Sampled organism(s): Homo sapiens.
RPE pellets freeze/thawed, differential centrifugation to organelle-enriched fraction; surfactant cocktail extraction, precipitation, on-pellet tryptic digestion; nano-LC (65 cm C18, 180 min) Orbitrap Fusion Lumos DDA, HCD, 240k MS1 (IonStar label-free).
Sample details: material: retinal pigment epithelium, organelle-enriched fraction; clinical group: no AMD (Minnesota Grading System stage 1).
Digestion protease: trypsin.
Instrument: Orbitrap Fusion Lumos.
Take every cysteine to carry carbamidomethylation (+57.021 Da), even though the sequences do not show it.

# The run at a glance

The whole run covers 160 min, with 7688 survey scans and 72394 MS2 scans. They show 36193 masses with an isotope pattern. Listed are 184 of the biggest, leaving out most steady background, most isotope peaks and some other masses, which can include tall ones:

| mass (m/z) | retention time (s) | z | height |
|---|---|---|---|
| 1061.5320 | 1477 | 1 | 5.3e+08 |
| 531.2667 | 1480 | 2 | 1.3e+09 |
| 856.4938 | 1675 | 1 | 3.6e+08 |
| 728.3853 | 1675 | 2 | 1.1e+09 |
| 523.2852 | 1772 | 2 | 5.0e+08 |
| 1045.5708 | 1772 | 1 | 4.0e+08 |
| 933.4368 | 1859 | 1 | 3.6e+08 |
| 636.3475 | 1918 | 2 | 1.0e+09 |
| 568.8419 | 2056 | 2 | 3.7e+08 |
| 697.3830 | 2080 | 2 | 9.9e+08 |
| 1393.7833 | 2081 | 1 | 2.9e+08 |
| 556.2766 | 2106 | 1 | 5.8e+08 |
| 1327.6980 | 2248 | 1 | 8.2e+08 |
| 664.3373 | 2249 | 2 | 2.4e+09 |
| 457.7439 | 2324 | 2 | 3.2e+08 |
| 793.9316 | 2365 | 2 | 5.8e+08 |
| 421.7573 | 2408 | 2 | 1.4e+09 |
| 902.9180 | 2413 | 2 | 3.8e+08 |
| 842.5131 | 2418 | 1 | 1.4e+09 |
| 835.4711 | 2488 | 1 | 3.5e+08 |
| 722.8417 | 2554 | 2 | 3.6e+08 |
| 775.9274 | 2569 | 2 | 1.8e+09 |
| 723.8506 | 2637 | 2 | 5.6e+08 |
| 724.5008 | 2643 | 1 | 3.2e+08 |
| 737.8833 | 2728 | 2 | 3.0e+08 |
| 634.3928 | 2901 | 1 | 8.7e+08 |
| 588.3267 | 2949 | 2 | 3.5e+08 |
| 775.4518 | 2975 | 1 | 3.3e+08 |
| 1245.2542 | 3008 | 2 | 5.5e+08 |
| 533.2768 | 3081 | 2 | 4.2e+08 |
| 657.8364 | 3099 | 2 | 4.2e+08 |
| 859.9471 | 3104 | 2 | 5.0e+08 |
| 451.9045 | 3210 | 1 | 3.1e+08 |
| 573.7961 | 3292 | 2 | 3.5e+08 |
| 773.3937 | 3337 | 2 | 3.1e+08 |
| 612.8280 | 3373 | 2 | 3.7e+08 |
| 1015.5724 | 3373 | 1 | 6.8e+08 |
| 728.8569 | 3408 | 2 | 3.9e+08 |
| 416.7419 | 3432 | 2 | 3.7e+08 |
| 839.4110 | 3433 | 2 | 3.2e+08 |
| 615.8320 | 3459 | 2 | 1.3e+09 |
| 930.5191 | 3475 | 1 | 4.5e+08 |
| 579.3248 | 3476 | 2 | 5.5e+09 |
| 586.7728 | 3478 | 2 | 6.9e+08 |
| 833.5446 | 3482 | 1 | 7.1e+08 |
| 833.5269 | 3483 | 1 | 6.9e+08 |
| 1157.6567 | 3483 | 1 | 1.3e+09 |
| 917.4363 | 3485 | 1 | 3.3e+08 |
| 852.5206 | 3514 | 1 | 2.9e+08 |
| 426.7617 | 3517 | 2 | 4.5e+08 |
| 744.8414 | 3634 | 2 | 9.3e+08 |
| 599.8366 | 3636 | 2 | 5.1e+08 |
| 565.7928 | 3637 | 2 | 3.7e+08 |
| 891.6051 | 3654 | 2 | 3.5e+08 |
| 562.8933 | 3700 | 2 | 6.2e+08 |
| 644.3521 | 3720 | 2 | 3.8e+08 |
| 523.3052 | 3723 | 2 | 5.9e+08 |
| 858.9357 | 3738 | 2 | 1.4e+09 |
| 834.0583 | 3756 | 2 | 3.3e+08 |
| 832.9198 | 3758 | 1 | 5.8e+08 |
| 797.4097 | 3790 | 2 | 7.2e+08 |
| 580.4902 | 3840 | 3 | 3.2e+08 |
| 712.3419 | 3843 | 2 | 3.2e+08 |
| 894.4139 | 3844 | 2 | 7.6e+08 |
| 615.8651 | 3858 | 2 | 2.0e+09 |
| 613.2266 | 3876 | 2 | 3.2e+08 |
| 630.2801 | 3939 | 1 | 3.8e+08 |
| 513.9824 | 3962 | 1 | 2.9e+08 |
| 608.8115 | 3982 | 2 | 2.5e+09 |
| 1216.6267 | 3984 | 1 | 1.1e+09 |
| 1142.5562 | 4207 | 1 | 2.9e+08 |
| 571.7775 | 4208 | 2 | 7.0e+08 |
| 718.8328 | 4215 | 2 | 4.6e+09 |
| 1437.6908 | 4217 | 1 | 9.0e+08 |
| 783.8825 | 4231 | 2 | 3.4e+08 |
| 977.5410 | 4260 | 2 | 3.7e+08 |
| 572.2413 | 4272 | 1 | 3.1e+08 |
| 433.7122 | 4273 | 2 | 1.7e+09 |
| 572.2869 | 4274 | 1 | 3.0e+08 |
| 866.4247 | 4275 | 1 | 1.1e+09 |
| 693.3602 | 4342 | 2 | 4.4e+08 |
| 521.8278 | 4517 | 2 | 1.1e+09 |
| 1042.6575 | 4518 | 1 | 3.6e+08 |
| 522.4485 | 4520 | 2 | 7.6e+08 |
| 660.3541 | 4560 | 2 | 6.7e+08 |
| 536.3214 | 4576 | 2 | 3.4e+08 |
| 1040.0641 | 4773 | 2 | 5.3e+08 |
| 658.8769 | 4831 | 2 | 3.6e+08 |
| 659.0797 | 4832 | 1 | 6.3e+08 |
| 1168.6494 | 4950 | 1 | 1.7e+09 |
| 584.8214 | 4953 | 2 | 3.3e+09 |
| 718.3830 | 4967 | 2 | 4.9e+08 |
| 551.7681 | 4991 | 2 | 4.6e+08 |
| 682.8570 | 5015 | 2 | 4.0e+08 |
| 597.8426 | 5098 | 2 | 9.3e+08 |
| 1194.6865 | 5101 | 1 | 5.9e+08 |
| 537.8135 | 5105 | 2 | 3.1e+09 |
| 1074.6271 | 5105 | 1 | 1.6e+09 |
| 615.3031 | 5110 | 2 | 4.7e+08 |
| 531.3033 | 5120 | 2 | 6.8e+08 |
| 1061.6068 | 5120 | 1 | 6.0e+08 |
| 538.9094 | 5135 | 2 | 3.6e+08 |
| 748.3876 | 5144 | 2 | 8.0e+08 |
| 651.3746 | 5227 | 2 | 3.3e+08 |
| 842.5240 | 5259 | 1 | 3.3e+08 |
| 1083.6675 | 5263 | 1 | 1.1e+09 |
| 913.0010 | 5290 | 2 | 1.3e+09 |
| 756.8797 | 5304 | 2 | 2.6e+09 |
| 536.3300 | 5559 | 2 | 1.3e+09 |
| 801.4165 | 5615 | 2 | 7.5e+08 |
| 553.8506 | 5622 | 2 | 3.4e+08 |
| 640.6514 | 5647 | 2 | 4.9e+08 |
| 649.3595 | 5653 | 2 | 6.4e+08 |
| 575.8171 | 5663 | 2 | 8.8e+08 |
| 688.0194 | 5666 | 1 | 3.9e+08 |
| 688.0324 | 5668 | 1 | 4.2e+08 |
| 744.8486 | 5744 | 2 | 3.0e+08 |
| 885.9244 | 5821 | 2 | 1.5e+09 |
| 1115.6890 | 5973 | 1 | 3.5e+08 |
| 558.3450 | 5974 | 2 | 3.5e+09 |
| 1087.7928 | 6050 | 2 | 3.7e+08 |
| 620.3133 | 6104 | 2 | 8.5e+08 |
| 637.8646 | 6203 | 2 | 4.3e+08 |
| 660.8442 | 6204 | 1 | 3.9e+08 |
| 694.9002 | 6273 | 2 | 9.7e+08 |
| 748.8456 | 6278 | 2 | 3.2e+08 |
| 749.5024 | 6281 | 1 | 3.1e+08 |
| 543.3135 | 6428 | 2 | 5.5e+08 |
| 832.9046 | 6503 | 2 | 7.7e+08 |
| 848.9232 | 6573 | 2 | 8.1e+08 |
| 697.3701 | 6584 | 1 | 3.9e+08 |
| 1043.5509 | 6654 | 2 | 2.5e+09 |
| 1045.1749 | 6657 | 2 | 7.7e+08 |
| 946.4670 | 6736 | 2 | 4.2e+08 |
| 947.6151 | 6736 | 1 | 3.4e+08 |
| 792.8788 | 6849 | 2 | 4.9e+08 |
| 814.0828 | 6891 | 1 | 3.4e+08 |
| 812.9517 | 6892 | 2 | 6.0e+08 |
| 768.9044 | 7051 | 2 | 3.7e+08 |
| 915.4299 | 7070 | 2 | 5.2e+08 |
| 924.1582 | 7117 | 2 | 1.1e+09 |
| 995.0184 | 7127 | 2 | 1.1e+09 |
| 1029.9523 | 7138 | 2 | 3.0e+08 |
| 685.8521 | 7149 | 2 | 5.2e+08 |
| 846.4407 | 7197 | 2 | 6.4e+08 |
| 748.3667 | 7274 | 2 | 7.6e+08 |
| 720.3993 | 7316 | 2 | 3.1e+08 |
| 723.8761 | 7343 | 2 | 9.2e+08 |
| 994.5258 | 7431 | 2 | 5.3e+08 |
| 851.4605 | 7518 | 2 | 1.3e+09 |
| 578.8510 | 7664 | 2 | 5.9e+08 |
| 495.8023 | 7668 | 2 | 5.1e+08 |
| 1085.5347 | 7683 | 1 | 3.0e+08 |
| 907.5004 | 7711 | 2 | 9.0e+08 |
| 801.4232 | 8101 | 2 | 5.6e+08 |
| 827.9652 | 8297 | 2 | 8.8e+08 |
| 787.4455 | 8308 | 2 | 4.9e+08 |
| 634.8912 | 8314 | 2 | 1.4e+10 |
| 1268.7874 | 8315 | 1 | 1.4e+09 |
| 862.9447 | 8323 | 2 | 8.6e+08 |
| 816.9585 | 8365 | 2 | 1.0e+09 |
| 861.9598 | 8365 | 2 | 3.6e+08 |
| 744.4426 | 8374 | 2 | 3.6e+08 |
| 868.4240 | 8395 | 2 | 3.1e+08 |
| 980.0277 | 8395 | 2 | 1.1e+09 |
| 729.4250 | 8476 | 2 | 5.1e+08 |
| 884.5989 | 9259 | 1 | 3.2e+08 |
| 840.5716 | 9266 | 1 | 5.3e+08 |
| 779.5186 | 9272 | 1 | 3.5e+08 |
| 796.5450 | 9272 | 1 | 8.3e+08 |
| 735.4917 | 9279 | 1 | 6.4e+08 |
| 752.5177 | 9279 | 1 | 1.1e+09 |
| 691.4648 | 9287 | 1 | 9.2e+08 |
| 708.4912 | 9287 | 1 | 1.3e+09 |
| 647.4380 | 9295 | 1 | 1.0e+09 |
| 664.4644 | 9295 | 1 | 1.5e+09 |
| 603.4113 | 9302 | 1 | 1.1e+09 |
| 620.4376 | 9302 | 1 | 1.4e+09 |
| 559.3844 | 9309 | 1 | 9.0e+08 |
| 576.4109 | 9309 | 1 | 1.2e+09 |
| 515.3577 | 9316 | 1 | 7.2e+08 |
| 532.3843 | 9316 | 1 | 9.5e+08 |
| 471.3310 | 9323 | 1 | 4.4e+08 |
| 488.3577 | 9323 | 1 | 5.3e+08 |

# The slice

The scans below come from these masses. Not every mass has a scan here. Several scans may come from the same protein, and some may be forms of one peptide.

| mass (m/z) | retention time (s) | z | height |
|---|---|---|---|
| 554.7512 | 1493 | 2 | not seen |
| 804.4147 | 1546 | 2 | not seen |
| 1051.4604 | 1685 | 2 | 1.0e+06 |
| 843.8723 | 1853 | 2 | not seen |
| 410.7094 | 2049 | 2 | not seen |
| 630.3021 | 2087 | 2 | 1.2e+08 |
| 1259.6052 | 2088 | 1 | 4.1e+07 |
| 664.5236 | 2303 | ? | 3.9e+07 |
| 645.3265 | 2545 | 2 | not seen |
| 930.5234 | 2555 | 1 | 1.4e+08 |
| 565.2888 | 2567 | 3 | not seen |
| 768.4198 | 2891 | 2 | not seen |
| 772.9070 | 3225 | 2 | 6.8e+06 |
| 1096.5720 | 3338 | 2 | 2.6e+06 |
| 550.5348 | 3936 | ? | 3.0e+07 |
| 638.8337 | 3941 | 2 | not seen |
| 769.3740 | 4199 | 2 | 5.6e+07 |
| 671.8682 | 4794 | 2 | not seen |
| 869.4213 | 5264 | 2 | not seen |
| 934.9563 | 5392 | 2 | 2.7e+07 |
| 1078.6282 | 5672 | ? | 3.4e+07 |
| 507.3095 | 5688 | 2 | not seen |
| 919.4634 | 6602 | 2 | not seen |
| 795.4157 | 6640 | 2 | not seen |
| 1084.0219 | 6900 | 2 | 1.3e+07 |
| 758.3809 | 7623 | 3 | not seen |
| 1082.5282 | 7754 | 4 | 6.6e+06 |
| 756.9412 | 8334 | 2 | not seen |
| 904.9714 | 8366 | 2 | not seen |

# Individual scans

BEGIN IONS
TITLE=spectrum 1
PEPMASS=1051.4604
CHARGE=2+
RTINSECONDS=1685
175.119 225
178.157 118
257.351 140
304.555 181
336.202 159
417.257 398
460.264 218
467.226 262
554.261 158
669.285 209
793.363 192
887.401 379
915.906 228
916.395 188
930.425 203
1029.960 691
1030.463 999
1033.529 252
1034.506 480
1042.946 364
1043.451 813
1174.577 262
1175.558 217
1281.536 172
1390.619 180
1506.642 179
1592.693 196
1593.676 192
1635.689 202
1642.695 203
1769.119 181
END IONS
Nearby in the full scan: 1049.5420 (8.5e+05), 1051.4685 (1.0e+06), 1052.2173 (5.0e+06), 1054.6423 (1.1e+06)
Proposed peptide: DLTHSDSESSLHMSDR[Deamidated]QR [85%]
From: Stromal interaction molecule 1 (STIM1, Q13586)
Peak labels: [(1043.451, "precursor-NH3++ 13C"), (1042.946, "precursor-NH3++"), (467.226, "b4+"), (175.119, "y1+"), (460.264, "y3+"), (669.285, "b6+"), (1642.695, "b15+"), (930.425, "y7+"), (1635.689, "y14+"), (793.363, "y6+"), (554.261, "b5+")]

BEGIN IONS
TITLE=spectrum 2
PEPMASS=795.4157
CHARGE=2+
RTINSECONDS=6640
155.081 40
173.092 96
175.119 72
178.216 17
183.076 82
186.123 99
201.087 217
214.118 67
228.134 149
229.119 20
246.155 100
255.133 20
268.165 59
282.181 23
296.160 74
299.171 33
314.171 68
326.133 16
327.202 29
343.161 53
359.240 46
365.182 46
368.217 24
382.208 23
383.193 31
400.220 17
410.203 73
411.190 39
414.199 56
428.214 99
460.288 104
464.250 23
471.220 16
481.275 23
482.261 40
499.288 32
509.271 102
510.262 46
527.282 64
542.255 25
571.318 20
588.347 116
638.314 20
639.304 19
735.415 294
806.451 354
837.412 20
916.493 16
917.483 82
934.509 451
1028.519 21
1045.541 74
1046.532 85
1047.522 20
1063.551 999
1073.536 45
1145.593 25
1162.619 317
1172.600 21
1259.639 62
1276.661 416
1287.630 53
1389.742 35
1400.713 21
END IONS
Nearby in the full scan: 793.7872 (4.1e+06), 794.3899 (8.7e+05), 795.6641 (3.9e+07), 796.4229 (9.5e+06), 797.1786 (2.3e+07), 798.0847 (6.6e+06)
Proposed peptide: EAINVEQAFQTIAR [99%]
From: Ras-related protein Rab-7a (RAB7A, P51149)
Peak labels: [(1063.551, "y9+"), (934.509, "y8+"), (1276.661, "y11+"), (806.451, "y7+"), (1162.619, "y10+"), (735.415, "y6+"), (201.087, "b2+"), (228.134, "internal IN"), (588.347, "y5+"), (460.288, "y4+"), (509.271, "b5-H2O+"), (246.155, "y2+"), (428.214, "b4+"), (186.123, "internal NV-CO"), (173.092, "a2+"), (1046.532, "y9-NH3+"), (917.483, "y8-NH3+"), (183.076, "b2-H2O+"), (296.160, "b3-H2O+"), (1045.541, "y9-H2O+"), (410.203, "b4-H2O+"), (175.119, "y1+"), (314.171, "b3+"), (214.118, "internal NV"), (527.282, "b5+"), (1259.639, "y11-NH3+"), (343.161, "internal NVE"), (359.240, "y3+"), (411.190, "b4-NH3+"), (1389.742, "y12+"), (299.171, "internal AIN"), (499.288, "a5+"), (327.202, "internal INV"), (1145.593, "y10-NH3+"), (229.119, "internal VE"), (571.318, "y5-NH3+"), (837.412, "b8-H2O+"), (638.314, "b6-H2O+"), (400.220, "a4+"), (471.220, "internal NVEQ"), (916.493, "y8-H2O+")]

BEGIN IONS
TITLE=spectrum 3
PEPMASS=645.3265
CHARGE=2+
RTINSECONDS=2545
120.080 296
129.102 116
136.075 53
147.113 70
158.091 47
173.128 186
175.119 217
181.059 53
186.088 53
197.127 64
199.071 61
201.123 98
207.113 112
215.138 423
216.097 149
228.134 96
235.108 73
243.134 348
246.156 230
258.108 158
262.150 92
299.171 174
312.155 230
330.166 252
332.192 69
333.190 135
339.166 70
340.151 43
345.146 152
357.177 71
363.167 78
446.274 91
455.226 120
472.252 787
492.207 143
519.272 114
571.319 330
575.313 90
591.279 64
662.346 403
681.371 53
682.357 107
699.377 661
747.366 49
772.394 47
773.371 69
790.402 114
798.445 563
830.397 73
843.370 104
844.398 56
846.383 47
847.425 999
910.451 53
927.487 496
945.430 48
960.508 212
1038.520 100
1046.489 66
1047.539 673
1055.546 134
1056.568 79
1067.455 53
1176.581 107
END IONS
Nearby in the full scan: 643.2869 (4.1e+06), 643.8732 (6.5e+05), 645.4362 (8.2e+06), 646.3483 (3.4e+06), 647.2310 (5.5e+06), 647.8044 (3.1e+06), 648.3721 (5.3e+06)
Proposed peptide: FSQEVQVPEAR [99%]
From: Ribonucleoside-diphosphate reductase subunit M2 B (RRM2B, Q7LG56)
Peak labels: [(472.252, "y4+"), (699.377, "y6+"), (798.445, "y7+"), (927.487, "y8+"), (571.319, "y5+"), (120.080, "F immonium"), (246.156, "y2+"), (175.119, "y1+"), (258.108, "internal QE"), (216.097, "internal SQ"), (492.207, "b4+"), (1055.546, "y9+"), (455.226, "y4-NH3+"), (519.272, "y9-H2O++"), (207.113, "a2+"), (682.357, "y6-NH3+"), (1038.520, "y9-NH3+"), (228.134, "internal VQ"), (363.167, "b3+"), (235.108, "b2+"), (357.177, "internal QEV"), (339.166, "internal QEV-H2O"), (197.127, "internal VP"), (591.279, "b5+"), (681.371, "y6-H2O+"), (158.091, "y1-NH3+")]
Another precursor seems to contribute: LESLGQSELASR, 2+, precursor 645.34. Ions: b2+ 243.134, y2+ 262.150, b3+ 330.166, y3+ 333.190, y4+ 446.274, y5+ 575.313, y6+ 662.346, y7+ 790.402, b8+ 844.398, y8+ 847.425, y9+ 960.508, y10+ 1047.539, y11+ 1176.581

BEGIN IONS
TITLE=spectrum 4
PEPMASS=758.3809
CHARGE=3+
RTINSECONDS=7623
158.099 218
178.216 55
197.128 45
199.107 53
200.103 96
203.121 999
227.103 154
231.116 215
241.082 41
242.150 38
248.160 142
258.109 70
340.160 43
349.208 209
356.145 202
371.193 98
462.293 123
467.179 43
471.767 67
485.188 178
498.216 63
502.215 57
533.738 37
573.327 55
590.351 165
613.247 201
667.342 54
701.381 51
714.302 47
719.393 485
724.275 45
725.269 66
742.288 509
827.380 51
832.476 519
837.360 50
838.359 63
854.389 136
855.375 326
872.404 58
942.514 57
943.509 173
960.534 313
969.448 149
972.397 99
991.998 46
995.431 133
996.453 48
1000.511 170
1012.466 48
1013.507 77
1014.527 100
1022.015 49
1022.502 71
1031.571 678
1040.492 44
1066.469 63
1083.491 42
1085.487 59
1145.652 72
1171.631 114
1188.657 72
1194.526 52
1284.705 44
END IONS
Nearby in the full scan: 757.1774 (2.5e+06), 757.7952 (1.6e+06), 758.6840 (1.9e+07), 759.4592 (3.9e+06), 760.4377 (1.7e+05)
Proposed peptide: MVPEEEQELR[Deamidated]AQLEQLTTK [90%]
From: Retinaldehyde-binding protein 1 (RLBP1, P12271)
Peak labels: [(203.121, "a2+"), (1031.571, "y9+"), (832.476, "y7+"), (742.288, "internal PEEEQE"), (719.393, "y6+"), (960.534, "y8+"), (231.116, "b2+"), (349.208, "y3+"), (356.145, "internal PEE"), (613.247, "internal PEEEQ"), (485.188, "internal PEEE"), (943.509, "y8-NH3+"), (590.351, "y5+"), (227.103, "internal PE"), (248.160, "y2+"), (462.293, "y4+"), (1171.631, "y10-NH3+"), (972.397, "b8+"), (371.193, "internal QEL"), (200.103, "internal AQ"), (1188.657, "y10+"), (258.109, "internal EQ"), (471.767, "y8-H2O++"), (1085.487, "b9+"), (573.327, "y5-NH3+"), (199.107, "internal PE-CO"), (701.381, "y6-H2O+"), (1022.015, "y17++"), (197.128, "internal VP"), (1284.705, "y11-NH3+"), (242.150, "internal QL")]

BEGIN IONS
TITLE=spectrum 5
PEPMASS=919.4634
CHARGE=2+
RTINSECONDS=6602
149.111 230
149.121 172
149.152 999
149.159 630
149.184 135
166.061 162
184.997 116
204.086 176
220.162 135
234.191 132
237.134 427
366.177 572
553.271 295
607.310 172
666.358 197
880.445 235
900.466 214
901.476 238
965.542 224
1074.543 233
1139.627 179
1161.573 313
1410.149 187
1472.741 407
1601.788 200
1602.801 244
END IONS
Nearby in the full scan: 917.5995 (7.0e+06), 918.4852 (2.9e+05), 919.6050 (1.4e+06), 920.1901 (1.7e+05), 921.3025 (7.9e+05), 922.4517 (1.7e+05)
Proposed peptide: VHEPTWAQQLLQEMK [60%]
From: Transmembrane protein 234 (TMEM234, Q8WY98), if the peptide is right
Peak labels: [(366.177, "b3+"), (237.134, "b2+"), (1472.741, "y12+"), (1602.801, "y13+ 13C"), (1601.788, "y13+")]

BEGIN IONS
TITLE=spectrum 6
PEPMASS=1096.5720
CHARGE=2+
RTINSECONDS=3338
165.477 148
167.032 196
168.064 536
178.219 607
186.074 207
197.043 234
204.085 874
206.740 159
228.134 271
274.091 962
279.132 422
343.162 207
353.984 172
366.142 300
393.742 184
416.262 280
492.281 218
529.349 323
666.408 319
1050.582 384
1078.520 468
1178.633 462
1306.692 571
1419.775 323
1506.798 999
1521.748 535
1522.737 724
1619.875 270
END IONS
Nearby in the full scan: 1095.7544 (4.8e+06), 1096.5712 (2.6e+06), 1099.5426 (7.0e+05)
Proposed peptide: VQDTEISLQQQQQHLQLR [99%]
From: Nesprin-2 (SYNE2, Q8WXH0)
Peak labels: [(1506.798, "y12+"), (1306.692, "y10+"), (1178.633, "y9+"), (1050.582, "y8+"), (529.349, "y4+"), (1419.775, "y11+"), (666.408, "y5+"), (416.262, "y3+"), (228.134, "b2+"), (1619.875, "y13+"), (343.162, "b3+")]

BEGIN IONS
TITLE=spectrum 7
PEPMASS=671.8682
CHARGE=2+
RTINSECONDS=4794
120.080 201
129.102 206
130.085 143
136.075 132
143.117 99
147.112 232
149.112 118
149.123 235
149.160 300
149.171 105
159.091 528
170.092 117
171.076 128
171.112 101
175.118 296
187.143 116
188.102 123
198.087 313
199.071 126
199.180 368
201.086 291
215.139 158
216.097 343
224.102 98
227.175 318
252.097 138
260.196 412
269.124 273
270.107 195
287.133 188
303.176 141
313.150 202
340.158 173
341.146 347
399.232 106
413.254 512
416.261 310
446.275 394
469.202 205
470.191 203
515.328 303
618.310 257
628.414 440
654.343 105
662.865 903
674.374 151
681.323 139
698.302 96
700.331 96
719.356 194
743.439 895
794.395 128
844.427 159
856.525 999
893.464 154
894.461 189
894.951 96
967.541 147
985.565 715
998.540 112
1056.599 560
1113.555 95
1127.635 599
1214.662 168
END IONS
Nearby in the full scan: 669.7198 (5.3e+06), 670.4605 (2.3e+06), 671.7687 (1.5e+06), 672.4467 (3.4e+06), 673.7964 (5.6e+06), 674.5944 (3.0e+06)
Proposed peptide: unassigned

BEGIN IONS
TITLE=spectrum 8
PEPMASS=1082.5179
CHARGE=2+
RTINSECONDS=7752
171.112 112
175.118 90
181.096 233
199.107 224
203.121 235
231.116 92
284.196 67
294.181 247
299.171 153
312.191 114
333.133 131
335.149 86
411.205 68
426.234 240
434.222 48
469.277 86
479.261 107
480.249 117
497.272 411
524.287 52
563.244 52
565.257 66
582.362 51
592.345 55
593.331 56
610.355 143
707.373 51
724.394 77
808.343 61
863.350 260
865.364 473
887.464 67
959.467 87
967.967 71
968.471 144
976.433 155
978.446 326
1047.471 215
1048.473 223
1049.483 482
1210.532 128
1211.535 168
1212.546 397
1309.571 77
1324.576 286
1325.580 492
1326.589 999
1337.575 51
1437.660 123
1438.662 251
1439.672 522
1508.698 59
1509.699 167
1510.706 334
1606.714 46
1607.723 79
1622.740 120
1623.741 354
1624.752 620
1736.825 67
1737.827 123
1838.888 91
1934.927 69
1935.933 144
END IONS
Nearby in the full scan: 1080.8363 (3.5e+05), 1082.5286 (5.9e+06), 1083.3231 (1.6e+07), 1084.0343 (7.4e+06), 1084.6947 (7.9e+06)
Proposed peptide: MVPTINAINYALGNE[Dehydrated]M[Oxidation]VCR [85%]
From: RPE-retinal G protein-coupled receptor (RGR, P47804)
Peak labels: [(1324.576, "y11+"), (863.350, "y7+"), (203.121, "a2+"), (1048.473, "y9+ 13C"), (1047.471, "y9+"), (1211.535, "y10+ 13C"), (976.433, "y8+"), (1210.532, "y10+"), (1437.660, "y12+"), (1622.740, "y14+"), (231.116, "b2+"), (175.118, "y1+"), (335.149, "y2+"), (411.205, "b4-H2O+"), (1508.698, "y13+"), (563.244, "y4-H2O+"), (524.287, "b5-H2O+"), (434.222, "y3+")]

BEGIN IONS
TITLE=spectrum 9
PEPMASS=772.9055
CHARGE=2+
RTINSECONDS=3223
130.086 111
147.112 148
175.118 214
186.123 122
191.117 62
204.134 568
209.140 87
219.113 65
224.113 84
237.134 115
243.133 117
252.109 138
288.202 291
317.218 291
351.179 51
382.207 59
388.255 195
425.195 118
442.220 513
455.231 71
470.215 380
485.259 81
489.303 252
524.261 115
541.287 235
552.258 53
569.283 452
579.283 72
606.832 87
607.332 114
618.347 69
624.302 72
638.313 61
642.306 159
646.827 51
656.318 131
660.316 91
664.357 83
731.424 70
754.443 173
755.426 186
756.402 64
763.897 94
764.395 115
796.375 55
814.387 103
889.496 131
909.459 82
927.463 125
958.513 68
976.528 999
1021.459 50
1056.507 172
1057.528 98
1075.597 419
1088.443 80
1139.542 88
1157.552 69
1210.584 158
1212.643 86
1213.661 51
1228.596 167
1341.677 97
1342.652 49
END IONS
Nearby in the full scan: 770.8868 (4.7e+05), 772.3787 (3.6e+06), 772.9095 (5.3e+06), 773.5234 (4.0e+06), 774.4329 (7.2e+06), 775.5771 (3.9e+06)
Proposed peptide: FANHVSGTLETALGK [99%]
From: Gasdermin-E (GSDME, O60443)
Peak labels: [(976.528, "y10+"), (204.134, "y2+"), (442.220, "a4+"), (569.283, "b5+"), (1075.597, "y11+"), (470.215, "b4+"), (317.218, "y3+"), (489.303, "y5+"), (541.287, "a5+"), (388.255, "y4+"), (1056.507, "b10+"), (1228.596, "b12+"), (1210.584, "b12-H2O+"), (147.112, "y1+"), (252.109, "internal NH"), (889.496, "y9+"), (656.318, "b6+"), (927.463, "b9+"), (186.123, "y2-H2O+"), (243.133, "internal LE"), (237.134, "internal HV"), (764.395, "precursor-NH3++"), (607.332, "y12++ 13C"), (130.086, "y1-NH3+"), (814.387, "b8+"), (1341.677, "b13+"), (763.897, "precursor-H2O++"), (1139.542, "b11-H2O+"), (606.832, "y12++"), (209.140, "internal HV-CO"), (1212.643, "y12+"), (224.113, "internal NH-CO"), (909.459, "b9-H2O+"), (579.283, "b11++"), (455.231, "b9-H2O++"), (731.424, "y7+"), (1157.552, "b11+"), (618.347, "y6+"), (958.513, "y10-H2O+"), (219.113, "b2+"), (191.117, "a2+"), (796.375, "b8-H2O+"), (552.258, "b5-NH3+"), (351.179, "internal NHV")]

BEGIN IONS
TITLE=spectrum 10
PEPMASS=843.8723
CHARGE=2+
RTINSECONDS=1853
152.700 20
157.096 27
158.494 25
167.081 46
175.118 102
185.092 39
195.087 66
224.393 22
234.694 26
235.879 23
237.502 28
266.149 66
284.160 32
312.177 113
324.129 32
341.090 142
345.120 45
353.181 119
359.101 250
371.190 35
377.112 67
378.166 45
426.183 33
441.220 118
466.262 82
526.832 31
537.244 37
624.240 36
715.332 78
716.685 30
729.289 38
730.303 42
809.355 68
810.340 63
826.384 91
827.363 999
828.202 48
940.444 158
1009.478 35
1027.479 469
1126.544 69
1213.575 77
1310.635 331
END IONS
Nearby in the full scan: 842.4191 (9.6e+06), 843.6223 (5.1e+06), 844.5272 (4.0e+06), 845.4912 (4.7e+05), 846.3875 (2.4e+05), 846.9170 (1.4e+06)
Proposed peptide: ESCPSVSIPSSDEHR [99%]
From: Serine/threonine-protein kinase Sgk3 (SGK3, Q96BR1)
Peak labels: [(827.363, "y7+"), (1027.479, "y9+"), (1310.635, "y12+"), (359.101, "b3-H2O+"), (940.444, "y8+"), (441.220, "y3+"), (312.177, "y2+"), (175.118, "y1+"), (1213.575, "y11+"), (1126.544, "y10+"), (809.355, "y7-H2O+"), (377.112, "b3+"), (266.149, "internal PSV-H2O"), (810.340, "y7-NH3+"), (167.081, "internal PS-H2O"), (345.120, "internal SCP"), (730.303, "y6+"), (185.092, "internal PS"), (729.289, "b7-H2O+"), (1009.478, "y9-H2O+"), (371.190, "internal PSVS"), (284.160, "internal PSV"), (157.096, "internal PS-CO")]

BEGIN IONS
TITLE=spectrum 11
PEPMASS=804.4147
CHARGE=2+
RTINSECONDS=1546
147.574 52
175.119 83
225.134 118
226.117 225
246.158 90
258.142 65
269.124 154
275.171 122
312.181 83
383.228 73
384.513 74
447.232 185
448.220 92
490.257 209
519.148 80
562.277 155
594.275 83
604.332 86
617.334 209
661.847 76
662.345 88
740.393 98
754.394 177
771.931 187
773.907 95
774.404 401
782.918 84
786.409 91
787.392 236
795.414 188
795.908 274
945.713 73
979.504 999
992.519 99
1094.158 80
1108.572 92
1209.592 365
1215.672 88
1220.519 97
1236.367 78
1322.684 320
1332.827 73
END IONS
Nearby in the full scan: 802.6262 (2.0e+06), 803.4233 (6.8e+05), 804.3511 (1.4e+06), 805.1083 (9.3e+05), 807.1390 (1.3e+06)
Proposed peptide: Q[Deamidated]RLTEPQHGLGSQR [90%]
From: Stromal interaction molecule 1 (STIM1, Q13586)
Peak labels: [(979.504, "y9+"), (1209.592, "y11+"), (1322.684, "y12+"), (795.908, "precursor-NH3++"), (226.117, "internal PQ"), (490.257, "y9++"), (617.334, "y6+"), (795.414, "precursor-H2O++"), (447.232, "y4+"), (754.394, "y7+"), (269.124, "b2-NH3+"), (662.345, "y12++ 13C"), (175.119, "y1+"), (661.847, "y12++"), (258.142, "internal LGS")]

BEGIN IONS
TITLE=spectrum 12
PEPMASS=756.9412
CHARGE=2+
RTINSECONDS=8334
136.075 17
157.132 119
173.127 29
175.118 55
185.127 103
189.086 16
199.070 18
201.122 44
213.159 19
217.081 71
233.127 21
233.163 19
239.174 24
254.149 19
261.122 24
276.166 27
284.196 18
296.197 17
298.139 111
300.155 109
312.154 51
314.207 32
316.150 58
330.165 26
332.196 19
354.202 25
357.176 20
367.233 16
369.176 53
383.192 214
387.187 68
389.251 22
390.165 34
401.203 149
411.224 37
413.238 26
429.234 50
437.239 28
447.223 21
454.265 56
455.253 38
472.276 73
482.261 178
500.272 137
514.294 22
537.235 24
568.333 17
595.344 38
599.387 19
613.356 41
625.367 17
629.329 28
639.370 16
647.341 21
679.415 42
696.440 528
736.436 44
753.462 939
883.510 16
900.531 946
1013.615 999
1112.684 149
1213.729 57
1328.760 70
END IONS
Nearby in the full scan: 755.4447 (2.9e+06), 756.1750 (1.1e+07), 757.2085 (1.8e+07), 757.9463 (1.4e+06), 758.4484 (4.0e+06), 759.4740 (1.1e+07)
Proposed peptide: ALDTVLFGPPLLTR [99%]
From: Stromal interaction molecule 1 (STIM1, Q13586)
Peak labels: [(1013.615, "y9+"), (900.531, "y8+"), (753.462, "y7+"), (696.440, "y6+"), (383.192, "b4-H2O+"), (482.261, "b5-H2O+"), (1112.684, "y10+"), (401.203, "b4+"), (500.272, "b5+"), (157.132, "a2+"), (298.139, "internal DTV-H2O"), (300.155, "b3+"), (185.127, "b2+"), (472.276, "a5+"), (217.081, "internal DT"), (1328.760, "y12+"), (316.150, "internal DTV"), (1213.729, "y11+"), (175.118, "y1+"), (312.154, "internal LDT-H2O"), (429.234, "internal LDTV"), (736.436, "y7-NH3+"), (201.122, "internal TV"), (679.415, "y6-NH3+"), (613.356, "b6+"), (595.344, "b6-H2O+"), (314.207, "internal TVL"), (173.127, "internal TV-CO"), (276.166, "y2+"), (330.165, "internal LDT"), (389.251, "y3+"), (599.387, "y5+"), (213.159, "internal VL"), (199.070, "internal DT-H2O"), (296.197, "internal TVL-H2O"), (189.086, "internal DT-CO"), (883.510, "y8-NH3+")]

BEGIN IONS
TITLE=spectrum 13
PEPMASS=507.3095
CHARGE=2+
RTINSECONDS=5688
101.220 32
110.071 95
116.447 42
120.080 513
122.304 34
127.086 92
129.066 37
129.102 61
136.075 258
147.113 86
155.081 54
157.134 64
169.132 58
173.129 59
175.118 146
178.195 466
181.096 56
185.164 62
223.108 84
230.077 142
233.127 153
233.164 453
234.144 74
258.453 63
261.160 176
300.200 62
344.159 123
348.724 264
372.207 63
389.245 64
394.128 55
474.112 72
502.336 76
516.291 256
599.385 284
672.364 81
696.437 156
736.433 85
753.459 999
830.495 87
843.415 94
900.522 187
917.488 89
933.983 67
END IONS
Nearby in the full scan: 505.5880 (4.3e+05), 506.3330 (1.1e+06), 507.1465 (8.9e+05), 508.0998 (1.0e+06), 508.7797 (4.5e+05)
Compared with scan 12, this peptide measures about 499.26 Da lighter. Recurring here: that scan's y1+, y3+, y5+, y6+, y7+ and y8+.
Proposed peptide: LFGPPLLTR [99%]
From: Stromal interaction molecule 1 (STIM1, Q13586)
Peak labels: [(753.459, "y7+"), (120.080, "F immonium"), (233.164, "a2+"), (599.385, "y5+"), (348.724, "y6++"), (900.522, "y8+"), (261.160, "b2+"), (696.437, "y6+"), (175.118, "y1+"), (127.086, "internal GP-CO"), (736.433, "y7-NH3+"), (502.336, "y4+"), (389.245, "y3+"), (300.200, "y5++"), (155.081, "internal GP")]

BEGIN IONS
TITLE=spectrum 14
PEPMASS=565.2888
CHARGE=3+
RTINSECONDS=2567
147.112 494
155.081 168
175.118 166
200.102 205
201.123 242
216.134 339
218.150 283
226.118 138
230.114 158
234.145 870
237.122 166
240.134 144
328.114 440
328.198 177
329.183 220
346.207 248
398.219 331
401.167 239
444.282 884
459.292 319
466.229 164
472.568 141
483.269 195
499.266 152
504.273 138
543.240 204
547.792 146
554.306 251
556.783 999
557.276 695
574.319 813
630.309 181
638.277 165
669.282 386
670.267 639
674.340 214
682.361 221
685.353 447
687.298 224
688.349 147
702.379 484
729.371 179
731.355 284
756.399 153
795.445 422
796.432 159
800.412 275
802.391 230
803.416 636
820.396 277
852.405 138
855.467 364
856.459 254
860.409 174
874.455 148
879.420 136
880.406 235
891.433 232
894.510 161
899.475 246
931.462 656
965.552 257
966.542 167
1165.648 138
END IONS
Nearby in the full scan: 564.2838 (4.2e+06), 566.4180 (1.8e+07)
Proposed peptide: FLHTYSAATQDLQAK [99%]
From: GPI ethanolamine phosphate transferase 3, catalytic subunit (PIGO, Q8TEQ8)
Peak labels: [(574.319, "y5+"), (803.416, "y7+"), (147.112, "y1+"), (702.379, "y6+"), (685.353, "y6-NH3+"), (398.219, "b3+"), (459.292, "y4+"), (731.355, "b6-H2O+"), (218.150, "y2+"), (820.396, "b7+"), (856.459, "y8-H2O+"), (346.207, "y3+"), (201.123, "y2-NH3+"), (891.433, "b8+"), (802.391, "b7-H2O+"), (329.183, "y3-NH3+"), (328.198, "y3-H2O+"), (230.114, "internal SAA"), (499.266, "b4+"), (874.455, "y8+")]

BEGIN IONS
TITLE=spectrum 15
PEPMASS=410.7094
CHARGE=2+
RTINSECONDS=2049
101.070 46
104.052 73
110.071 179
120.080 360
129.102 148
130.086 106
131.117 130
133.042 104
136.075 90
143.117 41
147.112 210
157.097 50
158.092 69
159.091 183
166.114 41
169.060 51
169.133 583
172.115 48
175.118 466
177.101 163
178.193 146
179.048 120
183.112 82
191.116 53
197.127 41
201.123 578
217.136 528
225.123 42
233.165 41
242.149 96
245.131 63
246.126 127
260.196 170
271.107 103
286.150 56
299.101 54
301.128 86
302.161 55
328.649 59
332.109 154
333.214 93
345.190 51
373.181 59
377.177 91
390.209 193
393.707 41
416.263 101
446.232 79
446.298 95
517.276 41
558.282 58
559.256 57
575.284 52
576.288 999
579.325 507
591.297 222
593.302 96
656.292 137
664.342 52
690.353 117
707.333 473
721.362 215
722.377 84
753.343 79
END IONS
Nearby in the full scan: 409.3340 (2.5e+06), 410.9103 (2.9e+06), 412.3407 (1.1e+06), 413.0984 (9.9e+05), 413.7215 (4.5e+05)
Proposed peptide: unidentified

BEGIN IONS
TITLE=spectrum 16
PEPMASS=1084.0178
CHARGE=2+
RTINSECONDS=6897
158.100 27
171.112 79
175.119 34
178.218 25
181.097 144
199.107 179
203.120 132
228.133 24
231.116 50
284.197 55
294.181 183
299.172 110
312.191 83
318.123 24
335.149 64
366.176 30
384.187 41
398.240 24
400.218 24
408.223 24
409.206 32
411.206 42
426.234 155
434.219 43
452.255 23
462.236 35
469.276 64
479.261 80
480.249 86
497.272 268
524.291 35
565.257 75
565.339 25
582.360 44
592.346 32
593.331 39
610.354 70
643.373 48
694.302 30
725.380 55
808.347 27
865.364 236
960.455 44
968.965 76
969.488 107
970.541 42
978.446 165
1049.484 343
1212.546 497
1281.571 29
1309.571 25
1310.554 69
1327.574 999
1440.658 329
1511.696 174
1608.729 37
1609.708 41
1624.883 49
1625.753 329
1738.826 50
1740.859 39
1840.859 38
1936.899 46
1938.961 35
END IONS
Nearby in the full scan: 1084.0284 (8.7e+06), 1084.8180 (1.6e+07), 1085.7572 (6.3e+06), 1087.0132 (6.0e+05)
Relative to scan 8, this peptide measures about 3.00 Da heavier. Shared peaks include that scan's b2+, y1+, y2+ and y3+. Moved by the same mass: that scan's y11+ to 1327.574, y12+ to 1440.658, y13+ to 1511.696.
Proposed peptide: MVPTINAIN[Deamidated]YALGNEMVCR [99%]
From: RPE-retinal G protein-coupled receptor (RGR, P47804)
Peak labels: [(1327.574, "y11+"), (1212.546, "y10+"), (1049.484, "y9+"), (1440.658, "y12+"), (497.272, "internal PTINA"), (865.364, "y7+"), (294.181, "internal PTI-H2O"), (199.107, "internal PT"), (1511.696, "y13+"), (978.446, "y8+"), (426.234, "internal PTIN"), (181.097, "internal PT-H2O"), (203.120, "a2+"), (299.172, "internal INA"), (312.191, "internal PTI"), (171.112, "internal LG"), (968.965, "y17++"), (565.257, "y4+"), (610.354, "internal PTINAI"), (1310.554, "y11-NH3+"), (335.149, "y2+"), (1738.826, "y15+"), (231.116, "b2+"), (434.219, "y3+"), (411.206, "b4-H2O+"), (524.291, "b5-H2O+"), (175.119, "y1+"), (694.302, "y5+"), (808.347, "y6+"), (1309.571, "y11-H2O+"), (228.133, "internal IN"), (318.123, "y2-NH3+"), (400.218, "internal TINA")]

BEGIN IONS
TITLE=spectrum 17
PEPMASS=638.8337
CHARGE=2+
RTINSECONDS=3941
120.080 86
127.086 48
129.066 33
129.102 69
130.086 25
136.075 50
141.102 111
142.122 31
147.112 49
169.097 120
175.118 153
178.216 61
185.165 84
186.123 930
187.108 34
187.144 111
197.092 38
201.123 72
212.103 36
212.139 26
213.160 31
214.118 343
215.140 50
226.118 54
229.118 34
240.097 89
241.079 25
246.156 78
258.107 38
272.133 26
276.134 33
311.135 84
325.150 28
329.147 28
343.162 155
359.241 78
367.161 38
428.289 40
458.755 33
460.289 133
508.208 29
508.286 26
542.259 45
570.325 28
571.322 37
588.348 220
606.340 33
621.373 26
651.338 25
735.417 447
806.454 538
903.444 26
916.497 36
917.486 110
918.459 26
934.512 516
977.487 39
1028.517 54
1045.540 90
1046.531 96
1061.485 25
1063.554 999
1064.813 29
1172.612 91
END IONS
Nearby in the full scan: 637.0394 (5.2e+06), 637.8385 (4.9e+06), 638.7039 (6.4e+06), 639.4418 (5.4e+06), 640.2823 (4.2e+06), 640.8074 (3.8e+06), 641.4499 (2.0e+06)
Compared with scan 2, this peptide measures about 313.16 Da lighter. Shared peaks include scan 2's y2+, y3+, y4+, y5+, y6+, y7+, y8+ and y9+. Moved by the same mass: that scan's b5+ to 214.118 (b2+ here).
Proposed peptide: NVEQAFQTIAR [99%]
From: Ras-related protein Rab-7a (RAB7A, P51149)
Peak labels: [(1063.554, "y9+"), (186.123, "a2+"), (806.454, "y7+"), (934.512, "y8+"), (735.417, "y6+"), (214.118, "b2+"), (588.348, "y5+"), (343.162, "b3+"), (175.118, "y1+"), (460.289, "y4+"), (187.144, "internal TI-CO"), (917.486, "y8-NH3+"), (1046.531, "y9-NH3+"), (1045.540, "y9-H2O+"), (240.097, "internal EQ-H2O"), (120.080, "F immonium"), (311.135, "internal EQA-H2O"), (359.241, "y3+"), (246.156, "y2+"), (201.123, "internal VE-CO"), (215.140, "internal TI"), (542.259, "b5+"), (197.092, "b2-NH3+"), (258.107, "internal EQ"), (571.322, "y5-NH3+"), (916.497, "y8-H2O+"), (229.118, "internal VE"), (458.755, "y8-H2O++"), (276.134, "internal FQ"), (325.150, "b3-H2O+"), (329.147, "internal EQA")]

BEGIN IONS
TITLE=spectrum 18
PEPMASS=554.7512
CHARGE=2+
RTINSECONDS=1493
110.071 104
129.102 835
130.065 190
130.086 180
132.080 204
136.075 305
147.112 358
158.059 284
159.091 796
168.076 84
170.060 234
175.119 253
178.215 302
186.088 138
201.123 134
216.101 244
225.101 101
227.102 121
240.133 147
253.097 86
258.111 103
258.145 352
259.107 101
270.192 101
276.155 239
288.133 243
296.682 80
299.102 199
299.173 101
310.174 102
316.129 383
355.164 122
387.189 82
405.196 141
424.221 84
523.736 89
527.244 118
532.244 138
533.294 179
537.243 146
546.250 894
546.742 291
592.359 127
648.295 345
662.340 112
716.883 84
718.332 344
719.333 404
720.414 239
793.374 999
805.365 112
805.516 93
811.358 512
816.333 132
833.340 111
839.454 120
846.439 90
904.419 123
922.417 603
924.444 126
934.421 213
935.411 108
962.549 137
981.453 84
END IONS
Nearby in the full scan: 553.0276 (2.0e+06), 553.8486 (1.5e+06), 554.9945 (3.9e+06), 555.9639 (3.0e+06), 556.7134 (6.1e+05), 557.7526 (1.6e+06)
Proposed peptide: WEMEKEEK [99%]
From: GRIP1-associated protein 1 (GRIPAP1, Q4V328)
Peak labels: [(793.374, "y6+"), (129.102, "y1-H2O+"), (159.091, "W immonium"), (922.417, "y7+"), (316.129, "b2+"), (147.112, "y1+"), (258.145, "y2-H2O+"), (288.133, "a2+"), (276.155, "y2+"), (130.086, "y1-NH3+"), (533.294, "y4+"), (405.196, "y3+"), (662.340, "y5+"), (833.340, "b6+"), (387.189, "y3-H2O+")]
Another precursor seems to contribute: QGIYTENER, 2+, precursor 555.26. Ions: y1+ 175.119, b2+ 186.088, b3+ 299.173, y5+ 648.295, y6+ 811.358, y7+ 924.444, b8+ 935.411

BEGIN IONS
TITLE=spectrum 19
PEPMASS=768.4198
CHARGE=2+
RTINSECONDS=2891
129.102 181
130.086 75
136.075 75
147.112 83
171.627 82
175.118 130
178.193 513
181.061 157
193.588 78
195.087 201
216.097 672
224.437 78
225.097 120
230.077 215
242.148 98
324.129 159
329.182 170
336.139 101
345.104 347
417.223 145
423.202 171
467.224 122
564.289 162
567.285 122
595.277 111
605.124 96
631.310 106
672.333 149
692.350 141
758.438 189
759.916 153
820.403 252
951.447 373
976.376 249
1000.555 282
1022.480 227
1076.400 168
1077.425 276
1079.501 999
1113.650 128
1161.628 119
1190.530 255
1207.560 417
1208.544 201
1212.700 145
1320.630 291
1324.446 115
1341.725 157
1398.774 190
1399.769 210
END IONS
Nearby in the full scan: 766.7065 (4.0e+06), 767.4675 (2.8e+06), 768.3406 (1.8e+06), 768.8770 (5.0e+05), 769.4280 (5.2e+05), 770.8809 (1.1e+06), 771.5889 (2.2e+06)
Proposed peptide: HGEVILENIRPMK [99%]
From: Nesprin-2 (SYNE2, Q8WXH0)
Peak labels: [(1000.555, "y8+"), (1399.769, "y12+ 13C"), (195.087, "b2+"), (1398.774, "y12+"), (758.438, "y6+"), (129.102, "y1-H2O+"), (423.202, "b4+"), (324.129, "b3+"), (759.916, "precursor-NH3++"), (1212.700, "y10+"), (1113.650, "y9+"), (1161.628, "b10+"), (147.112, "y1+"), (130.086, "y1-NH3+")]
Another precursor seems to contribute: SQLQGAMQQFNQR, 2+, precursor 768.37. Ions: y1+ 175.118, b2+ 216.097, b3+ 329.182, y3+ 417.223, y4+ 564.289, y5+ 692.350, y6+ 820.403, y7+ 951.447, y8+ 1022.480, y9+ 1079.501, y10+ 1207.560

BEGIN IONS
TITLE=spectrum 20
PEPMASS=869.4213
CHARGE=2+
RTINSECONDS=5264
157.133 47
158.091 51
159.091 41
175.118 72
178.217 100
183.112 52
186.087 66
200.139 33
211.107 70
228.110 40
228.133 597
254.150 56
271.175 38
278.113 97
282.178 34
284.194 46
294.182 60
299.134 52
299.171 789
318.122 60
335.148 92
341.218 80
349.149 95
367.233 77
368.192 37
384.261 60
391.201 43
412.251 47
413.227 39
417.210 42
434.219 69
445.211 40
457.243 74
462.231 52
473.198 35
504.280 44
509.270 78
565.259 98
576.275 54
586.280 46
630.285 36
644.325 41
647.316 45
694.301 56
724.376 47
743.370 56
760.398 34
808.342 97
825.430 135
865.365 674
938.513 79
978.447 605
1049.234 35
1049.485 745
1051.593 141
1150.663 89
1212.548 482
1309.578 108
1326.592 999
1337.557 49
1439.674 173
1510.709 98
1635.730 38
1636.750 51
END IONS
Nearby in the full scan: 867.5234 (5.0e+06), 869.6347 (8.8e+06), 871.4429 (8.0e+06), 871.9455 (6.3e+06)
Compared with scan 16, this peptide measures about 429.19 Da lighter. Shared peaks include scan 16's y3+, y4+, y5+, y6+, y7+, y8+, y9+ and y10+.
Proposed peptide: INAINYALGNEMVCR [99%]
From: RPE-retinal G protein-coupled receptor (RGR, P47804)
Peak labels: [(1326.592, "y11+"), (299.171, "b3+"), (1049.485, "y9+"), (865.365, "y7+"), (978.447, "y8+"), (228.133, "b2+"), (1212.548, "y10+"), (1439.674, "y12+"), (565.259, "y4+"), (1510.709, "y13+"), (278.113, "internal NY"), (808.342, "y6+"), (349.149, "internal NYA"), (335.148, "y2+"), (509.270, "b5-NH3+"), (175.118, "y1+"), (211.107, "b2-NH3+"), (434.219, "y3+"), (186.087, "internal NA"), (318.122, "y2-NH3+"), (384.261, "a4+"), (743.370, "b7-NH3+"), (694.301, "y5+"), (462.231, "internal AINY"), (158.091, "y1-NH3+"), (412.251, "b4+"), (271.175, "a3+"), (760.398, "b7+"), (200.139, "a2+")]

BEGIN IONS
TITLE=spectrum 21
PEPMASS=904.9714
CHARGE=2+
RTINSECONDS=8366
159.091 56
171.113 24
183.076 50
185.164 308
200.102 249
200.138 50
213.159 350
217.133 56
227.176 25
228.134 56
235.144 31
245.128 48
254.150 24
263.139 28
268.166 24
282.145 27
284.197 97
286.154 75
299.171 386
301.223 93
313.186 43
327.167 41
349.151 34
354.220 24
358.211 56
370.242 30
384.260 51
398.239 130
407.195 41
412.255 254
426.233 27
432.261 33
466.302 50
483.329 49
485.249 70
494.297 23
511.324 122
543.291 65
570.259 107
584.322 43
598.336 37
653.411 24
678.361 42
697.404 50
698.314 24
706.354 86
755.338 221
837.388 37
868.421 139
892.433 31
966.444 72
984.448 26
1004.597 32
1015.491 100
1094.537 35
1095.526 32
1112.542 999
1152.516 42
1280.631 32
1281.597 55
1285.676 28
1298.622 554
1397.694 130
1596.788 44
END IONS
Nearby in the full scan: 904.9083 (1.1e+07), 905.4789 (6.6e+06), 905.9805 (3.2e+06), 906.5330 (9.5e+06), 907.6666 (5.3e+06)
Proposed peptide: IVAQVWPFLGQYMEK [99%]
From: Extended synaptotagmin-1 (ESYT1, Q9BSJ8)
Peak labels: [(1112.542, "y9+"), (1298.622, "y10+"), (299.171, "internal VAQ"), (213.159, "b2+"), (185.164, "a2+"), (412.255, "b4+"), (200.102, "internal AQ"), (755.338, "y6+"), (868.421, "y7+"), (398.239, "internal VAQV"), (1397.694, "y11+"), (511.324, "b5+"), (570.259, "y4+"), (1015.491, "y8+"), (284.197, "b3+"), (706.354, "internal PFLGQY"), (286.154, "internal VW"), (485.249, "internal AQVW"), (543.291, "internal PFLGQ"), (228.134, "internal QV"), (358.211, "internal PFL"), (217.133, "internal PF-CO"), (159.091, "W immonium"), (1281.597, "y10-NH3+"), (384.260, "a4+"), (200.138, "internal QV-CO"), (697.404, "b6+"), (483.329, "a5+"), (245.128, "internal PF"), (1596.788, "y13+"), (407.195, "y3+"), (1094.537, "y9-H2O+"), (349.151, "internal GQY"), (1095.526, "y9-NH3+"), (171.113, "internal VA"), (698.314, "y5+"), (494.297, "b5-NH3+")]

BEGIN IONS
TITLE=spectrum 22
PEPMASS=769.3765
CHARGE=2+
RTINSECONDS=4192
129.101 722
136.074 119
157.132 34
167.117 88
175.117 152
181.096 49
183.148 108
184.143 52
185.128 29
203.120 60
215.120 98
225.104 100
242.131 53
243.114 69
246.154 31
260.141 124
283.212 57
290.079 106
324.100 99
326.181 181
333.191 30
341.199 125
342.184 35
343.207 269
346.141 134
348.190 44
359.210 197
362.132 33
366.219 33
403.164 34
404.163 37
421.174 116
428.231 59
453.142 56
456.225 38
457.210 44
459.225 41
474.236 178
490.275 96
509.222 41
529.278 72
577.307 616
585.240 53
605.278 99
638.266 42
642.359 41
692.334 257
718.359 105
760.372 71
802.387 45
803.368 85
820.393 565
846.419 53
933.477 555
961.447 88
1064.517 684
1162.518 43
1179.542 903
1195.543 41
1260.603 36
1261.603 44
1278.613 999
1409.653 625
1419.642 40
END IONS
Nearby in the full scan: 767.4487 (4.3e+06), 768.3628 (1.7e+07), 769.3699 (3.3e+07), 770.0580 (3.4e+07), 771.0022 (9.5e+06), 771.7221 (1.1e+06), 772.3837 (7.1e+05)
Proposed peptide: KMVDMLQDSFPAR [99%]
From: Retinaldehyde-binding protein 1 (RLBP1, P12271)
Peak labels: [(1278.613, "y11+"), (1179.542, "y10+"), (1064.517, "y9+"), (1409.653, "y12+"), (577.307, "y5+"), (820.393, "y7+"), (933.477, "y8+"), (343.207, "y3+"), (692.334, "y6+"), (359.210, "b3+"), (326.181, "y3-NH3+"), (474.236, "b4+"), (175.117, "y1+"), (346.141, "internal MVD"), (341.199, "b3-H2O+"), (260.141, "b2+"), (718.359, "b6+"), (605.278, "b5+"), (490.275, "y4+"), (961.447, "b8+"), (803.368, "y7-NH3+"), (760.372, "precursor-H2O++"), (243.114, "b2-NH3+"), (846.419, "b7+"), (242.131, "b2-H2O+"), (802.387, "y7-H2O+"), (457.210, "b4-NH3+"), (1261.603, "y11-H2O+ 13C"), (1162.518, "y10-NH3+"), (1195.543, "b10+"), (459.225, "internal VDML"), (456.225, "b4-H2O+"), (1260.603, "y11-H2O+"), (342.184, "b3-NH3+"), (246.154, "y2+")]

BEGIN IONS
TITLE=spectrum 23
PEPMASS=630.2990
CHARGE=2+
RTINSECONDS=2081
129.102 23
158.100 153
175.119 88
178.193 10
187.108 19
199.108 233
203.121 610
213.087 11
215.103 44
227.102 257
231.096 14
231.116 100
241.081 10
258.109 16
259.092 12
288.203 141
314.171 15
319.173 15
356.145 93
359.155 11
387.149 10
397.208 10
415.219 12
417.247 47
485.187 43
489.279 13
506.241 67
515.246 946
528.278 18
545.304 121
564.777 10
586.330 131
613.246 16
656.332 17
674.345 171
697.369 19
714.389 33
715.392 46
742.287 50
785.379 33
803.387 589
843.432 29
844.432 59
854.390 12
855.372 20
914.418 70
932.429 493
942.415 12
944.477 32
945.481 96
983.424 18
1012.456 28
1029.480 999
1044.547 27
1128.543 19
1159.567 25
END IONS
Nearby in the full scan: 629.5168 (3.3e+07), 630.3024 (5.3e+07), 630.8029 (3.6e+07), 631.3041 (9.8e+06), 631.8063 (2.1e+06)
Against scan 4, this peptide measures about 1013.54 Da lighter. Shared peaks include that scan's b2+. Shifted by that mass, divided by the ion's charge: that scan's y10+ to 175.119 (y1+ here), y17++ to 515.246 (y8++ here).
Proposed peptide: MVPEEEQELR [99%]
From: Retinaldehyde-binding protein 1 (RLBP1, P12271)
Peak labels: [(1029.480, "y8+"), (515.246, "y8++"), (203.121, "a2+"), (803.387, "y6+"), (932.429, "y7+"), (227.102, "internal PE"), (199.108, "internal PE-CO"), (674.345, "y5+"), (288.203, "y2+"), (545.304, "y4+"), (231.116, "b2+"), (356.145, "internal PEE"), (175.119, "y1+"), (914.418, "y7-H2O+"), (506.241, "y8-H2O++"), (742.287, "internal PEEEQE"), (417.247, "y3+"), (485.187, "internal PEEE"), (785.379, "y6-H2O+"), (1012.456, "y8-NH3+"), (1128.543, "y9+"), (528.278, "y4-NH3+"), (656.332, "y5-H2O+"), (613.246, "internal PEEEQ"), (258.109, "internal EQ"), (231.096, "internal EE-CO"), (259.092, "internal EE"), (564.777, "y9++"), (241.081, "internal EE-H2O"), (387.149, "internal EEQ")]
Another precursor seems to contribute: VDVTEQPGLSGR, 2+, precursor 629.32. Ions: b2+ 215.103, b3+ 314.171, y3+ 319.173, b4+ 415.219, y5+ 489.279, y6+ 586.330, y7+ 714.389, y8+ 843.432, y9+ 944.477

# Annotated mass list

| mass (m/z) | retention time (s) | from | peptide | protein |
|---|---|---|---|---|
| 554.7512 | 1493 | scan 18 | WEMEKEEK | GRIPAP1 |
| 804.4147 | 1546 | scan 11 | Q[Deamidated]RLTEPQHGLGSQR | STIM1 |
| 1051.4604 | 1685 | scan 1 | DLTHSDSESSLHMSDR[Deamidated]QR | STIM1 |
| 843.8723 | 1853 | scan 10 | ESCPSVSIPSSDEHR | SGK3 |
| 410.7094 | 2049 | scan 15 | unassigned | - |
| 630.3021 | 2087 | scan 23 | MVPEEEQELR | RLBP1 |
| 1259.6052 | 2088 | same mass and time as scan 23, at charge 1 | MVPEEEQELR | RLBP1 |
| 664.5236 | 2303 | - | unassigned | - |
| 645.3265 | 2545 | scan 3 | FSQEVQVPEAR | RRM2B |
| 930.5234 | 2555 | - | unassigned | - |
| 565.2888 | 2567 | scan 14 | FLHTYSAATQDLQAK | PIGO |
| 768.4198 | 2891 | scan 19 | HGEVILENIRPMK | SYNE2 |
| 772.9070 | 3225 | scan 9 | FANHVSGTLETALGK | GSDME |
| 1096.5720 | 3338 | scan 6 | VQDTEISLQQQQQHLQLR | SYNE2 |
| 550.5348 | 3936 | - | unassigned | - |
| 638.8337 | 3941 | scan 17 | NVEQAFQTIAR | RAB7A |
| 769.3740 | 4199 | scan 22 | KMVDMLQDSFPAR | RLBP1 |
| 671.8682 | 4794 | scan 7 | unassigned | - |
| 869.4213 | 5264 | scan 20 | INAINYALGNEMVCR | RGR |
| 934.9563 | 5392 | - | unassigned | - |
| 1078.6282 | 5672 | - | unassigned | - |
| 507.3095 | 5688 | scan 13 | LFGPPLLTR | STIM1 |
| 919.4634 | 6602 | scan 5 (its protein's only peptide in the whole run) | VHEPTWAQQLLQEMK (uncertain) | TMEM234, if the peptide is right (rests on one peptide) |
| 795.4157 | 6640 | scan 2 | EAINVEQAFQTIAR | RAB7A |
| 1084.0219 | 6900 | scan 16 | MVPTINAIN[Deamidated]YALGNEMVCR | RGR |
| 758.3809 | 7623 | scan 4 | MVPEEEQELR[Deamidated]AQLEQLTTK | RLBP1 |
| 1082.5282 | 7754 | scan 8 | MVPTINAINYALGNE[Dehydrated]M[Oxidation]VCR | RGR |
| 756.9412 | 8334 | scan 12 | ALDTVLFGPPLLTR | STIM1 |
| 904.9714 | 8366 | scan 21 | IVAQVWPFLGQYMEK | ESYT1 |

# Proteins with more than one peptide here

- Scans 1, 11, 12 and 13: 4 peptides of Stromal interaction molecule 1 (STIM1, Q13586). These scans cover residues 194-207 and 501-532 of its 685 residues.
- Scans 2 and 17: 2 peptides of Ras-related protein Rab-7a (RAB7A, P51149). These scans cover residues 158-171 of its 207 residues.
- Scans 4, 22 and 23: 3 peptides of Retinaldehyde-binding protein 1 (RLBP1, P12271). These scans cover residues 10-28 and 222-234 of its 317 residues.
- Scans 6 and 19: 2 peptides of Nesprin-2 (SYNE2, Q8WXH0). These scans cover residues 2635-2652 and 3929-3941 of its 6885 residues.
- Scans 8, 16 and 20: 2 peptides of RPE-retinal G protein-coupled receptor (RGR, P47804). These scans cover residues 256-274 of its 291 residues.